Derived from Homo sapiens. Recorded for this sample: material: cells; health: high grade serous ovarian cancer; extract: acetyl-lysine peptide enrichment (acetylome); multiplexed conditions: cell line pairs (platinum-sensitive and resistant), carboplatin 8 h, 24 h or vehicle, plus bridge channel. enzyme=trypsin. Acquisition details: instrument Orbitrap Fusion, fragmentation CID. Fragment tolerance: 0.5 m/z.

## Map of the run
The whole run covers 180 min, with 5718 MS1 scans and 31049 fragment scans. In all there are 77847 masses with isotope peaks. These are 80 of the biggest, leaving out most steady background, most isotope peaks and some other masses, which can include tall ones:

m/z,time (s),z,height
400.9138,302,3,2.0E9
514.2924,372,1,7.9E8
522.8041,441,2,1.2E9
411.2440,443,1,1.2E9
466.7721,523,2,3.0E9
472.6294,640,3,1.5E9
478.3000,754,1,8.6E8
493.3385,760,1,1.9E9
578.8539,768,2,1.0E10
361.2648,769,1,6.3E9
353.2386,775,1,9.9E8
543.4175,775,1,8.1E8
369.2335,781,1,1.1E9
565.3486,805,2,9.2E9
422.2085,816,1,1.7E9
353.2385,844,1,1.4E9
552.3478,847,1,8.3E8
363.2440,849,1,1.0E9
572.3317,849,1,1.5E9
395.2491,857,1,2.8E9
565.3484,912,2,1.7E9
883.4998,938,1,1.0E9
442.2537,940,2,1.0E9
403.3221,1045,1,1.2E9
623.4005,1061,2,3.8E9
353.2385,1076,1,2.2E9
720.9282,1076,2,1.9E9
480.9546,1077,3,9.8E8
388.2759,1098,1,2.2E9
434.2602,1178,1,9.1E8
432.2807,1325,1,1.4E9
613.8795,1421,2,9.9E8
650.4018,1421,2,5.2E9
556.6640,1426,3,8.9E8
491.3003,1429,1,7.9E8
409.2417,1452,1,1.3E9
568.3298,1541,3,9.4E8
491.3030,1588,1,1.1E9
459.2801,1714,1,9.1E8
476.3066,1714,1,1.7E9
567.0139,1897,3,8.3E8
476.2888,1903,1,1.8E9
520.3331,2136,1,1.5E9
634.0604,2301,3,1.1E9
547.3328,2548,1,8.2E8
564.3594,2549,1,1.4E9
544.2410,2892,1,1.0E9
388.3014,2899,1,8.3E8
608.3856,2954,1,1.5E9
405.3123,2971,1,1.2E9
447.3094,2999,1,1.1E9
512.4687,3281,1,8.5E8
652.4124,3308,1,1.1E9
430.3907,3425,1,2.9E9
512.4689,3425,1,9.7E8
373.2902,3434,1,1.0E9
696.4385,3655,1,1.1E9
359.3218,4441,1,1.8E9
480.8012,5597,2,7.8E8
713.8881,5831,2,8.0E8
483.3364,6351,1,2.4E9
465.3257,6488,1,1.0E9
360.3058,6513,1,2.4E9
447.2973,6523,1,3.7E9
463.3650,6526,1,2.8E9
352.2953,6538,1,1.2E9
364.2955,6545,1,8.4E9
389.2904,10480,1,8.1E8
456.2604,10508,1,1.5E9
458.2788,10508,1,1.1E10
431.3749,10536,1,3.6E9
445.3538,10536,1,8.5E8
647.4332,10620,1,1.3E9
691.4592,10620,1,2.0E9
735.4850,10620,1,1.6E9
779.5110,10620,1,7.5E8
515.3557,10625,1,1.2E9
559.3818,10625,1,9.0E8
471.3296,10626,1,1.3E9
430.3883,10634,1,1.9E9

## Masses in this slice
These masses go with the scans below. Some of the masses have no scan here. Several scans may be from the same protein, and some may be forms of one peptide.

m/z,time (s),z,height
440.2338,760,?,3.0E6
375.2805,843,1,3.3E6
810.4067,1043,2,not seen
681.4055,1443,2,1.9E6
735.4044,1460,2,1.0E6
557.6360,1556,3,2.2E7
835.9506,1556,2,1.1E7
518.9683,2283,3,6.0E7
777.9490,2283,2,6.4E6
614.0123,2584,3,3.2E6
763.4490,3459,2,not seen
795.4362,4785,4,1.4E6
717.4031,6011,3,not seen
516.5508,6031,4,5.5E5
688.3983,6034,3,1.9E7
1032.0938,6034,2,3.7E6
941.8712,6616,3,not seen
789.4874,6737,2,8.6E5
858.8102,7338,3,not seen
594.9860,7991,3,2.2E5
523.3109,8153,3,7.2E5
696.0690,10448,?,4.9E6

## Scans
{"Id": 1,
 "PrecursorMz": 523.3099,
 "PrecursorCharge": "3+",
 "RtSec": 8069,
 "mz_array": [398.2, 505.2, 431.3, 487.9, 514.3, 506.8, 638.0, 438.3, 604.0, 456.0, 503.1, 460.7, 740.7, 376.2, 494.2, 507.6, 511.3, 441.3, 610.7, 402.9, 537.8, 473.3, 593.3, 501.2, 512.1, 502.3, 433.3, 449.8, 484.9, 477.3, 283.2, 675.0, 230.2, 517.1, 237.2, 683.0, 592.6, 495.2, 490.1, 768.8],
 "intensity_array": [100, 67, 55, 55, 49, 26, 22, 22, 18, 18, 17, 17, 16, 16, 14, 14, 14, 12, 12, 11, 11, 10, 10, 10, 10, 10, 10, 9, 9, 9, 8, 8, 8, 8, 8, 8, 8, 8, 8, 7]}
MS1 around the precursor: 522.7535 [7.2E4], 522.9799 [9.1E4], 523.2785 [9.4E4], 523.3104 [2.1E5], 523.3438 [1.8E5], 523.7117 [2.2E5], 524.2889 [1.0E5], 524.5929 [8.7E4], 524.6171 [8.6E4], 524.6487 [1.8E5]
First choice: [TMT6plex]-SQVLFAVVFTAR selected as M+1
Confidence: tentative, 50%
Labelled peaks:
487.9	b7²⁺
438.3	b6²⁺
456.0	y8²⁺
494.2	y4
610.7	b9²⁺
537.8	b8²⁺
593.3	y5
477.3	y4-NH3
517.1	p-H2O³⁺

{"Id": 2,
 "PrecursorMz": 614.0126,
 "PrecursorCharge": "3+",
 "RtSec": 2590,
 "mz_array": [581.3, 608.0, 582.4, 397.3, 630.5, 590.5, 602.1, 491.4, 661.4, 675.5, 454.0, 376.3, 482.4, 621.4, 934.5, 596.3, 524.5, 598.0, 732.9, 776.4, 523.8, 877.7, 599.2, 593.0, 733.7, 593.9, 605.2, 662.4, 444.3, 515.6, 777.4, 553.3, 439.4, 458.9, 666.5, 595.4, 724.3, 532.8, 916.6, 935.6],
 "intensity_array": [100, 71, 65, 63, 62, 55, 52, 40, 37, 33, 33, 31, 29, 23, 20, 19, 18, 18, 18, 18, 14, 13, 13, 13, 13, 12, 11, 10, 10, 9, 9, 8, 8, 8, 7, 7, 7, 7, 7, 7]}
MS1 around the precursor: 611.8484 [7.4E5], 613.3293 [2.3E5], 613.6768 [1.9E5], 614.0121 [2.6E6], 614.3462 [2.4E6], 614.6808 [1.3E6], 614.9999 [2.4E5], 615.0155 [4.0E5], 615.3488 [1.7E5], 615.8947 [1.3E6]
First choice: [TMT6plex]-TLHPDLGTDK[Acetyl]DK[TMT6plex]
Confidence: confident, 99%
Labelled peaks:
581.3	b3
608.0	p-H2O³⁺
397.3	b5²⁺
630.5	y9²⁺
590.5	b9²⁺
491.4	y2
661.4	y3
675.5	b10²⁺
454.0	b6²⁺
376.3	y1
482.4	b7²⁺
621.4	y9-H2O²⁺
934.5	y6
524.5	y7²⁺
732.9	b11²⁺
776.4	y4
523.8	b8-H2O²⁺
662.4	y3 M+1
444.3	b2
777.4	y4 M+1
553.3	a3
439.4	y5²⁺
458.9	y6-H2O²⁺
666.5	b10-H2O²⁺
532.8	b8²⁺
935.6	y6 M+1

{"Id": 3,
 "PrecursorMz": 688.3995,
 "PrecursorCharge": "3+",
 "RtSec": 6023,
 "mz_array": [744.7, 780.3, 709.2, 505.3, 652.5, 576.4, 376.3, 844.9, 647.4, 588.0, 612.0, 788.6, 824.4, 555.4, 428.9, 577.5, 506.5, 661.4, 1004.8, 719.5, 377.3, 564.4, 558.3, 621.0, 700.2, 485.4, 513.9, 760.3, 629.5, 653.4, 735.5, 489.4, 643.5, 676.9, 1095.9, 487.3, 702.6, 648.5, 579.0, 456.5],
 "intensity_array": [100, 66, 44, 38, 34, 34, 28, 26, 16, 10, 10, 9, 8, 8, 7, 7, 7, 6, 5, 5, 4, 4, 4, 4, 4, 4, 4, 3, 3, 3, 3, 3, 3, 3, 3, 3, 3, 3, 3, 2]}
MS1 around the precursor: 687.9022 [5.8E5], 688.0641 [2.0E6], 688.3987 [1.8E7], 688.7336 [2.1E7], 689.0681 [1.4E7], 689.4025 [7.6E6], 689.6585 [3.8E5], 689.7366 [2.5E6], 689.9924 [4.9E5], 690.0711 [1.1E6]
First choice: [TMT6plex]-LLGQFSEK[Acetyl]ELAAEK[TMT6plex]
Confidence: confident, 99%
Labelled peaks:
744.7	b11²⁺
780.3	b12²⁺
709.2	b10²⁺
505.3	y2
652.5	b9²⁺
576.4	y3
376.3	y1
844.9	b13²⁺
647.4	y4
588.0	b8²⁺
788.6	b5
577.5	y3 M+1
506.5	y2 M+1
377.3	y1 M+1
558.3	y3-H2O
485.4	a3
735.5	b11-H2O²⁺
643.5	b9-H2O²⁺
487.3	y2-H2O
648.5	y4 M+1
579.0	b8-H2O²⁺
456.5	b2

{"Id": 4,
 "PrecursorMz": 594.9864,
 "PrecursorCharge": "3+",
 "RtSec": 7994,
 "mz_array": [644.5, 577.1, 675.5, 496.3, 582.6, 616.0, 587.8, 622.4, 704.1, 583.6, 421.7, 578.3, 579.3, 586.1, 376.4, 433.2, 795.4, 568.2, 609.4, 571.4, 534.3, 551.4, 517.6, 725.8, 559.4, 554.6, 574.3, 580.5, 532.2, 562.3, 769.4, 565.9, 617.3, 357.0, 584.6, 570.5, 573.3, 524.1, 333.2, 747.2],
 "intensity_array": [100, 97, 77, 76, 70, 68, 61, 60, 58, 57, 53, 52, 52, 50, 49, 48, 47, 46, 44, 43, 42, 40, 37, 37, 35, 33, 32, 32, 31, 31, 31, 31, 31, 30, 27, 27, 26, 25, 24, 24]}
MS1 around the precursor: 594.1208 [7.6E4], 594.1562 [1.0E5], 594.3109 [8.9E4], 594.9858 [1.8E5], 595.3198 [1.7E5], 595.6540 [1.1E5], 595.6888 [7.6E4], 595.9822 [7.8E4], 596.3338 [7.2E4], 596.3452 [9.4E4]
First choice: [TMT6plex]-EMGLSLQWLYSAR
Confidence: fairly confident, 90%
Labelled peaks:
644.5	b9²⁺
496.3	y4
587.8	b8²⁺
795.4	y6
609.4	y5
562.3	y9²⁺
769.4	b11²⁺
333.2	y3
747.2	b5

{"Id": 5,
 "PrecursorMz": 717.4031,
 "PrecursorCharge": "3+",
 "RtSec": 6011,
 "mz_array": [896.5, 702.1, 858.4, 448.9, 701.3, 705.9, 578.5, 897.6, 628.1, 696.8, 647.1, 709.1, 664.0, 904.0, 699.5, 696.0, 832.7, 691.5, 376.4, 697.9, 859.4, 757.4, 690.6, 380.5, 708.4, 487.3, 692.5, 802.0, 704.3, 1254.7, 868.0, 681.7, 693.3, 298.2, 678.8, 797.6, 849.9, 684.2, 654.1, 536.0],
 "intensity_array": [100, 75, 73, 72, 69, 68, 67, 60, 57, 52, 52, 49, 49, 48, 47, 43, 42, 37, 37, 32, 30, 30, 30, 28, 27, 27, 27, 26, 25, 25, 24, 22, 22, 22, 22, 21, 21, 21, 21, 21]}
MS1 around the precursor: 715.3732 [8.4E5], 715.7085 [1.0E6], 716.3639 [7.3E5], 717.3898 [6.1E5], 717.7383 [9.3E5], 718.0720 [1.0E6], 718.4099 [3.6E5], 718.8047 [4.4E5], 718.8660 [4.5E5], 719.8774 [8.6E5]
First choice: [TMT6plex]-NLNWTPAEVPQLAAAK[Acetyl]R
Confidence: fairly confident, 90%
Labelled peaks:
896.5	y8
858.4	b5
448.9	y8²⁺
578.5	b8²⁺
897.6	y8 M+1
628.1	b9²⁺
647.1	y12²⁺
832.7	b13²⁺
859.4	b5 M+1
757.4	b4
487.3	y4
1254.7	b9
868.0	b14²⁺

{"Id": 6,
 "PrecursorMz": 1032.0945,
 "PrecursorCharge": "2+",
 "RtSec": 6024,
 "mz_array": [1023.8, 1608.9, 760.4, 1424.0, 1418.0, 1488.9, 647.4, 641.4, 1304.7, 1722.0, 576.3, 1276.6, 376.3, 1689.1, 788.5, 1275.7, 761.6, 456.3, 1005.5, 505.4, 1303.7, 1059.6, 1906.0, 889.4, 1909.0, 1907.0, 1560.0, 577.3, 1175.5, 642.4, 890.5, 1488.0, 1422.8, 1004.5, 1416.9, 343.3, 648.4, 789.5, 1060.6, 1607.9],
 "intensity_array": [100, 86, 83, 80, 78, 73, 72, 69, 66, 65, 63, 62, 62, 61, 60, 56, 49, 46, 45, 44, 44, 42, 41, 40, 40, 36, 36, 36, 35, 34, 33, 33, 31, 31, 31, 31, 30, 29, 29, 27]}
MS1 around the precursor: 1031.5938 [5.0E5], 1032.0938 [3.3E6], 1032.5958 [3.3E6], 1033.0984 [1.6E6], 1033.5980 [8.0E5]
The same neutral mass as scan 3, in a different charge state and at about the same time. Shared peaks include that scan's b2, b5, y1, y2, y3 and y4.
First choice: [TMT6plex]-LLGQFSEK[Acetyl]ELAAEK[TMT6plex]
Confidence: confident, 99%
Labelled peaks:
760.4	y5
647.4	y4
641.4	b4
576.3	y3
376.3	y1
788.5	b5
1275.7	y9
761.6	y5 M+1
456.3	b2
505.4	y2
1303.7	b9
1059.6	y7
889.4	y6
642.4	b4 M+1
1488.0	b11
1422.8	y10
1004.5	b7
1416.9	b10
343.3	b1
648.4	y4 M+1
789.5	b5 M+1
1060.6	y7 M+1
1607.9	y12

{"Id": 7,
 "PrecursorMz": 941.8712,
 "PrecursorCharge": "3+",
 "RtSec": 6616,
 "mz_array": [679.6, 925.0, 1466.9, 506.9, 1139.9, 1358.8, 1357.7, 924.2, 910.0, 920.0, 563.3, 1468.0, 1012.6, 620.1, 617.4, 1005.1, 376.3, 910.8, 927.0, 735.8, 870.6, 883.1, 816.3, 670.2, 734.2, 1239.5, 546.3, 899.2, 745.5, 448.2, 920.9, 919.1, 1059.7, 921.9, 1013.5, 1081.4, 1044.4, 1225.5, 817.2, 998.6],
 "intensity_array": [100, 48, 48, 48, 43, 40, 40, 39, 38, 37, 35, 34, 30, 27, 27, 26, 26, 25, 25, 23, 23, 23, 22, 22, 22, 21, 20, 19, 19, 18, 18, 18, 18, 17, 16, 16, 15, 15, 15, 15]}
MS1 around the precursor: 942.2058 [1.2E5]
First choice: [TMT6plex]-LVGQGASAVLLDLPNSGGEAQAK[Acetyl]K[TMT6plex]
Confidence: fairly confident, 90%
Labelled peaks:
679.6	y11²⁺
1466.9	b13
506.9	b9²⁺
1139.9	b22²⁺
1358.8	y11 M+1
1357.7	y11
1468.0	b13 M+1
1012.6	b9
620.1	b11²⁺
617.4	y3
376.3	y1
735.8	y12²⁺
883.1	b16²⁺
734.2	b13²⁺
546.3	y2
745.5	y4
1059.7	y8
1013.5	b9 M+1

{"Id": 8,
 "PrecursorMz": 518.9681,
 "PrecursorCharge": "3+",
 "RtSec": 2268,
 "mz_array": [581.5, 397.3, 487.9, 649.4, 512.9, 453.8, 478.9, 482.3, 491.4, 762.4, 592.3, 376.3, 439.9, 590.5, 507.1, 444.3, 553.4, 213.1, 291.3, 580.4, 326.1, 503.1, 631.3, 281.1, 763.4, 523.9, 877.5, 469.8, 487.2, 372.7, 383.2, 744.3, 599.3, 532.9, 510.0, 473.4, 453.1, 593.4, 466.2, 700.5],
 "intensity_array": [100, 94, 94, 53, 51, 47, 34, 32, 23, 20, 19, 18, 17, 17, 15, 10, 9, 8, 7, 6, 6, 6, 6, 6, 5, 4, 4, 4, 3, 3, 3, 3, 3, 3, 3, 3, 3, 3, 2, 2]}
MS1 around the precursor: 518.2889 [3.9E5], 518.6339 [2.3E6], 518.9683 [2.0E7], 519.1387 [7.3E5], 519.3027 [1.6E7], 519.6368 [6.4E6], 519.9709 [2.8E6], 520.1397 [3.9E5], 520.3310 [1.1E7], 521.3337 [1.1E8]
Relative to scan 2, the neutral mass is about 285.13 Da lighter. Shared peaks include that scan's b2, b5²⁺, b6²⁺, b7²⁺, b8²⁺, b9²⁺, y1 and y2. Shifted by that mass, divided by the ion's charge: that scan's y6 to 649.4 (y4 here), y9²⁺ to 487.9 (y7²⁺ here).
First choice: [TMT6plex]-TLHPDLGTDK[TMT6plex]
Confidence: confident, 99%
Labelled peaks:
581.5	b3 or b9-H2O²⁺
397.3	b5²⁺
487.9	y7²⁺
649.4	y4
512.9	p-H2O³⁺
453.8	b6²⁺
478.9	y7-H2O²⁺
482.3	b7²⁺
491.4	y2
762.4	y5
592.3	y3
376.3	y1
590.5	b9²⁺
444.3	b2
553.4	a3
291.3	b3²⁺
631.3	y4-H2O
763.4	y5 M+1
523.9	b8-H2O²⁺
877.5	y6
532.9	b8²⁺
593.4	y3 M+1

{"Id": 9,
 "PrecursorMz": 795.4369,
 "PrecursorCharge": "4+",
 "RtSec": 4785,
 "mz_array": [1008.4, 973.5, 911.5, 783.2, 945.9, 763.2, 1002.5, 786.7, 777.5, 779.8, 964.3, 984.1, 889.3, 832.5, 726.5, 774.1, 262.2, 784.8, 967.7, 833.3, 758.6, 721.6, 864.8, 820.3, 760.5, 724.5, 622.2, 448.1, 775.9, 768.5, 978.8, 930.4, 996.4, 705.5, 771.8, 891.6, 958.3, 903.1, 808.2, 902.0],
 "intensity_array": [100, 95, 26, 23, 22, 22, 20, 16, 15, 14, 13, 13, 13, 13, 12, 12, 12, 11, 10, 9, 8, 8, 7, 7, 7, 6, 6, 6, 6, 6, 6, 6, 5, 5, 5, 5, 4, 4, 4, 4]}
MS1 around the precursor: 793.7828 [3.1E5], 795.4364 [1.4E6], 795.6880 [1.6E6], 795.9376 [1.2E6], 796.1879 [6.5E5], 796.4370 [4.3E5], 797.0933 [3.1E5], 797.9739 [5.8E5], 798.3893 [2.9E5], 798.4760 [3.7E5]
First choice: [TMT6plex]-DYNVTANSK[TMT6plex]LVIITAGARQQEGESR
Confidence: confident, 99%
Labelled peaks:
973.5	b23³⁺
911.5	b21³⁺
783.2	b10²⁺ or b18³⁺
945.9	b13²⁺ or y24³⁺
763.2	y19³⁺
1002.5	b24³⁺
786.7	y20³⁺
889.3	b12²⁺
832.5	b11²⁺
726.5	b9²⁺
262.2	y2
758.6	y14²⁺
721.6	b4
864.8	y16²⁺
820.3	y21³⁺
622.2	b3
448.1	y4
705.5	y6
808.2	y15²⁺

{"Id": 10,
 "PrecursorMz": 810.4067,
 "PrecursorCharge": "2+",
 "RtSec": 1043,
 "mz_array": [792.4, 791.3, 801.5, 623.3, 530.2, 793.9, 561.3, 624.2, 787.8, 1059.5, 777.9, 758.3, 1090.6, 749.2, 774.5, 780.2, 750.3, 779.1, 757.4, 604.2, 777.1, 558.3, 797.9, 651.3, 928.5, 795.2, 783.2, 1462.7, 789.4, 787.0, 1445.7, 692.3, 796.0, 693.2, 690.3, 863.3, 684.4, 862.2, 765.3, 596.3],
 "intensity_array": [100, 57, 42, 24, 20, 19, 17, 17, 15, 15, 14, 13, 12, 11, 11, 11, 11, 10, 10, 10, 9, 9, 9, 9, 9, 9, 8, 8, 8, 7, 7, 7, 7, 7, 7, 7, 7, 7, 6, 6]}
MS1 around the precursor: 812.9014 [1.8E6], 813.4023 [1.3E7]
First choice: [TMT6plex]-SEDEESLAGQK[Acetyl]R
Confidence: fairly confident, 90%
Labelled peaks:
791.3	a5
530.2	y4
561.3	b3
1059.5	y9
1090.6	b8
1445.7	b11
690.3	b4

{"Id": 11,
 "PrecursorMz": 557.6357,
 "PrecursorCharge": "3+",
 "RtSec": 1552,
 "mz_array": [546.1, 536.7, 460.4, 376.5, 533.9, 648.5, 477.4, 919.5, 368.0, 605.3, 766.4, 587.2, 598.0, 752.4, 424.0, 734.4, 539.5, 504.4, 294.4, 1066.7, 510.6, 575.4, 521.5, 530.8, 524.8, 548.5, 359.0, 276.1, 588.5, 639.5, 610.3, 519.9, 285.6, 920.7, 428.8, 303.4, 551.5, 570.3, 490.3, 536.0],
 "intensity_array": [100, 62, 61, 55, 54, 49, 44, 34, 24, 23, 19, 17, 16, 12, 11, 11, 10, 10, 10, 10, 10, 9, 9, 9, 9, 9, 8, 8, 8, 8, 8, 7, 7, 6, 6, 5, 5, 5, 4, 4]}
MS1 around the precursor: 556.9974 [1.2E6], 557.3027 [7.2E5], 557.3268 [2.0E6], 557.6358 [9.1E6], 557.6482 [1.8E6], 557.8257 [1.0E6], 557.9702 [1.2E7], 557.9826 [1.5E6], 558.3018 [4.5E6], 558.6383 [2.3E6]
First choice: [TMT6plex]-QSSC[Carbamidomethyl]GK[Acetyl]FQTK[TMT6plex]
Confidence: confident, 99%
Labelled peaks:
460.4	b6²⁺
376.5	y1
533.9	b7²⁺
648.5	b9²⁺
477.4	y2
919.5	b6
605.3	y3
598.0	b8²⁺
752.4	y4
734.4	y4-H2O
504.4	a3
1066.7	b7
524.8	b7-H2O²⁺
588.5	y3-NH3
639.5	b9-H2O²⁺
920.7	b6 M+1
303.4	y3²⁺
570.3	y7²⁺
490.3	y6²⁺

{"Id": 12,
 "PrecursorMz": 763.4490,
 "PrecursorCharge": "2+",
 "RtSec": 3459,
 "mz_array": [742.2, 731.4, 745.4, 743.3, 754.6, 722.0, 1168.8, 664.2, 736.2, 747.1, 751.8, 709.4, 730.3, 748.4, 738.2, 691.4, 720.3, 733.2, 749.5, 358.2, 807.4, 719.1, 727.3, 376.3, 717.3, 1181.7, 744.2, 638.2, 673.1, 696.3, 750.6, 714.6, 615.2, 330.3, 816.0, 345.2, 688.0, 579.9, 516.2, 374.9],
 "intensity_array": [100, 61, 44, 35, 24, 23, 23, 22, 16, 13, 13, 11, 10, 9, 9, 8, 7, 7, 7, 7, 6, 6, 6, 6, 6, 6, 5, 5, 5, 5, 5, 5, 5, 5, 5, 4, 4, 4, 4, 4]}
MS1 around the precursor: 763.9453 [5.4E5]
First choice: [TMT6plex]-QPLQVTK[Acetyl]DLGR
Confidence: fairly confident, 90%
Labelled peaks:
731.4	y6
754.6	p-H2O²⁺
1168.8	y10
358.2	b1
1181.7	b8
696.3	b4
330.3	a1
345.2	y3

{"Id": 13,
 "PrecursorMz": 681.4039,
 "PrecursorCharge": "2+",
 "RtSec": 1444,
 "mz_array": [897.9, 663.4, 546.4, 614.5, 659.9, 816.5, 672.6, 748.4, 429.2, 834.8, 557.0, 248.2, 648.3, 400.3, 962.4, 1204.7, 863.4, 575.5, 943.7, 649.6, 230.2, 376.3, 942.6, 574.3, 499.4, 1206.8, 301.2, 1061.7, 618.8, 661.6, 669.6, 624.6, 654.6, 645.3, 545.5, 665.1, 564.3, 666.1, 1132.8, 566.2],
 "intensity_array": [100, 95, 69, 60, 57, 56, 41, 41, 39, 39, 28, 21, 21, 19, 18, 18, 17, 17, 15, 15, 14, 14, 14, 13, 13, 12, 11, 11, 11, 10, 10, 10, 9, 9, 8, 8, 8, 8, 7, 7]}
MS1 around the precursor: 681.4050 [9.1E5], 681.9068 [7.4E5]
First choice: [TMT6plex]-AVVDSDK[Acetyl]K[TMT6plex]
Confidence: confident, 99%
Labelled peaks:
546.4	y2
614.5	b4
816.5	b6
672.6	p-H2O²⁺
748.4	y4
400.3	b2
962.4	y6
863.4	y5
376.3	y1
499.4	b3
301.2	b1
1061.7	y7

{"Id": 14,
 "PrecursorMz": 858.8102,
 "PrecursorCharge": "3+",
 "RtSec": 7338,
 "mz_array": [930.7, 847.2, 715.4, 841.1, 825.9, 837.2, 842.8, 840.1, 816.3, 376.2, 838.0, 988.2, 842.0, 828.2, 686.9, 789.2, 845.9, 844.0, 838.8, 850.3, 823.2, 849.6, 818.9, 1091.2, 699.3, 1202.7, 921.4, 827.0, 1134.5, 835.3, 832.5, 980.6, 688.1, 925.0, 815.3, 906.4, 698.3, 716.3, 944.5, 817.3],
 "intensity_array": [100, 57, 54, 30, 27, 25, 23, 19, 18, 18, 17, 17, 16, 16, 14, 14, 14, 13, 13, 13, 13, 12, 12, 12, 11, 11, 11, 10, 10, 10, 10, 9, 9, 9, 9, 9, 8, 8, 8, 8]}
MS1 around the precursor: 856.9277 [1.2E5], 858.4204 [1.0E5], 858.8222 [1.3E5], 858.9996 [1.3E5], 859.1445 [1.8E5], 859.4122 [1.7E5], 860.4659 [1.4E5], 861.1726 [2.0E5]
First choice: [TMT6plex]-DQLIYNLLK[Acetyl]EEQTPQNK[TMT6plex]
Confidence: fairly confident, 90%
Labelled peaks:
930.7	b13²⁺
715.4	y4
816.3	y5
376.2	y1
686.9	y9²⁺ or b9²⁺
1091.2	b16-H2O²⁺
699.3	b4
1202.7	b8 or y8
698.3	y4-NH3
716.3	y4 M+1
944.5	y6
817.3	y5 M+1

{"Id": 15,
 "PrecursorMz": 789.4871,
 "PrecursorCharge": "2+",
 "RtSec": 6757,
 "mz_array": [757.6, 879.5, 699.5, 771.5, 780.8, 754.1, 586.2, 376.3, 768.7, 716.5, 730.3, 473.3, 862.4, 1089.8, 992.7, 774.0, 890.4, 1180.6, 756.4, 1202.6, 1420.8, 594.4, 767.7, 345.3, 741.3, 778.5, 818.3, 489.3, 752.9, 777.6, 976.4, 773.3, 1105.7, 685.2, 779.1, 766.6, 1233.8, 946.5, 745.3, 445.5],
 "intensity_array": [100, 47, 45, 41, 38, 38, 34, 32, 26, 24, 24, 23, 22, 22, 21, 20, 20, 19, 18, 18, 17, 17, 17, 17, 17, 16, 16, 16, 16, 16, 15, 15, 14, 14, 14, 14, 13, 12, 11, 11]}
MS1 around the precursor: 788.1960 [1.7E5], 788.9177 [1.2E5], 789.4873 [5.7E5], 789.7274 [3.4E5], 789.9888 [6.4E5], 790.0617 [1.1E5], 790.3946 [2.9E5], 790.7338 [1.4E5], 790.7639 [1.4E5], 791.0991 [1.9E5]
First choice: [TMT6plex]-DQLIYNLLK[TMT6plex]
Confidence: confident, 99%
Labelled peaks:
879.5	y5
699.5	b4
780.8	p-H2O²⁺
586.2	b3
376.3	y1
716.5	y4
473.3	b2
862.4	b5
1089.8	b7
992.7	y6
1202.6	b8
345.3	b1
489.3	y2
976.4	b6
1105.7	y7
1233.8	y8

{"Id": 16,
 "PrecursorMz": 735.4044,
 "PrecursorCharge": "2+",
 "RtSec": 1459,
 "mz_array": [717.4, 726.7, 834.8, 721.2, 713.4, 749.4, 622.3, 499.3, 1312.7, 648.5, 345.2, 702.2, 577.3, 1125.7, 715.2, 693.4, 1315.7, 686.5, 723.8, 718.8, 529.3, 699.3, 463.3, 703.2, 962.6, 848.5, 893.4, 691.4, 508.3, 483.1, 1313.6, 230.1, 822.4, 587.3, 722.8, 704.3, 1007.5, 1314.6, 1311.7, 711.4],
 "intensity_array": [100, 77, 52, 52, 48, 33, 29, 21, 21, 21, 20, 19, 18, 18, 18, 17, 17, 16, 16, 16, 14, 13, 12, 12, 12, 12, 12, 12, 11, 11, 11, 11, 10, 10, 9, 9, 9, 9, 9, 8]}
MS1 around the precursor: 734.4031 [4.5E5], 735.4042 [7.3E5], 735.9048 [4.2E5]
First choice: [TMT6plex]-DYNVTANSK[TMT6plex]
Confidence: confident, 99%
Labelled peaks:
726.7	p-H2O²⁺
721.2	b4
749.4	y5
622.3	b3
648.5	y4
345.2	b1
577.3	y3
1125.7	y8
693.4	a4
463.3	y2
962.6	y7
848.5	y6
893.4	b6
508.3	b2
822.4	b5
1007.5	b7

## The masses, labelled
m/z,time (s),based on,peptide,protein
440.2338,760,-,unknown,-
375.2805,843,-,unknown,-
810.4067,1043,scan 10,[TMT6plex]-SEDEESLAGQK[Acetyl]R,MCRS1
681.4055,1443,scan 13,[TMT6plex]-AVVDSDK[Acetyl]K[TMT6plex],DDX46
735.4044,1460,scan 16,[TMT6plex]-DYNVTANSK[TMT6plex],LDHA
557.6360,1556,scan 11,[TMT6plex]-QSSC[Carbamidomethyl]GK[Acetyl]FQTK[TMT6plex],DDX24
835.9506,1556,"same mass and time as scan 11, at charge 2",[TMT6plex]-QSSC[Carbamidomethyl]GK[Acetyl]FQTK[TMT6plex],DDX24
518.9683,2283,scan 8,[TMT6plex]-TLHPDLGTDK[TMT6plex],LDHA
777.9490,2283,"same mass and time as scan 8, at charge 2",[TMT6plex]-TLHPDLGTDK[TMT6plex],LDHA
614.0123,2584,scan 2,[TMT6plex]-TLHPDLGTDK[Acetyl]DK[TMT6plex],LDHA
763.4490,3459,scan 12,[TMT6plex]-QPLQVTK[Acetyl]DLGR,MCRS1
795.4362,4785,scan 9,[TMT6plex]-DYNVTANSK[TMT6plex]LVIITAGARQQEGESR,LDHA
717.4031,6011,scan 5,[TMT6plex]-NLNWTPAEVPQLAAAK[Acetyl]R,PAXIP1
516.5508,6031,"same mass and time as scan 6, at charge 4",[TMT6plex]-LLGQFSEK[Acetyl]ELAAEK[TMT6plex],BLVRA
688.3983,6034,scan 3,[TMT6plex]-LLGQFSEK[Acetyl]ELAAEK[TMT6plex],BLVRA
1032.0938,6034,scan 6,[TMT6plex]-LLGQFSEK[Acetyl]ELAAEK[TMT6plex],BLVRA
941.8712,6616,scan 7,[TMT6plex]-LVGQGASAVLLDLPNSGGEAQAK[Acetyl]K[TMT6plex],HSD17B10
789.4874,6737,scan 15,[TMT6plex]-DQLIYNLLK[TMT6plex],LDHA
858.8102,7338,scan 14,[TMT6plex]-DQLIYNLLK[Acetyl]EEQTPQNK[TMT6plex],LDHA
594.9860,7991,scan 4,[TMT6plex]-EMGLSLQWLYSAR,TFRC
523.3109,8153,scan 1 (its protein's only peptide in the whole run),[TMT6plex]-SQVLFAVVFTAR selected as M+1 (only a guess),"KDELR1, if the peptide is right (rests on one peptide)"
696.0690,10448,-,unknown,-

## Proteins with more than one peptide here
- Scans 2, 8, 9, 14, 15 and 16: 6 peptides of L-lactate dehydrogenase A chain (LDHA, P00338). These scans cover residues 6-22, 82-106 and 213-224 of its 332 residues.
- Scans 10 and 12: 2 peptides of Microspherule protein 1 (MCRS1, Q96EZ8). These scans cover residues 22-33 and 124-134 of its 462 residues.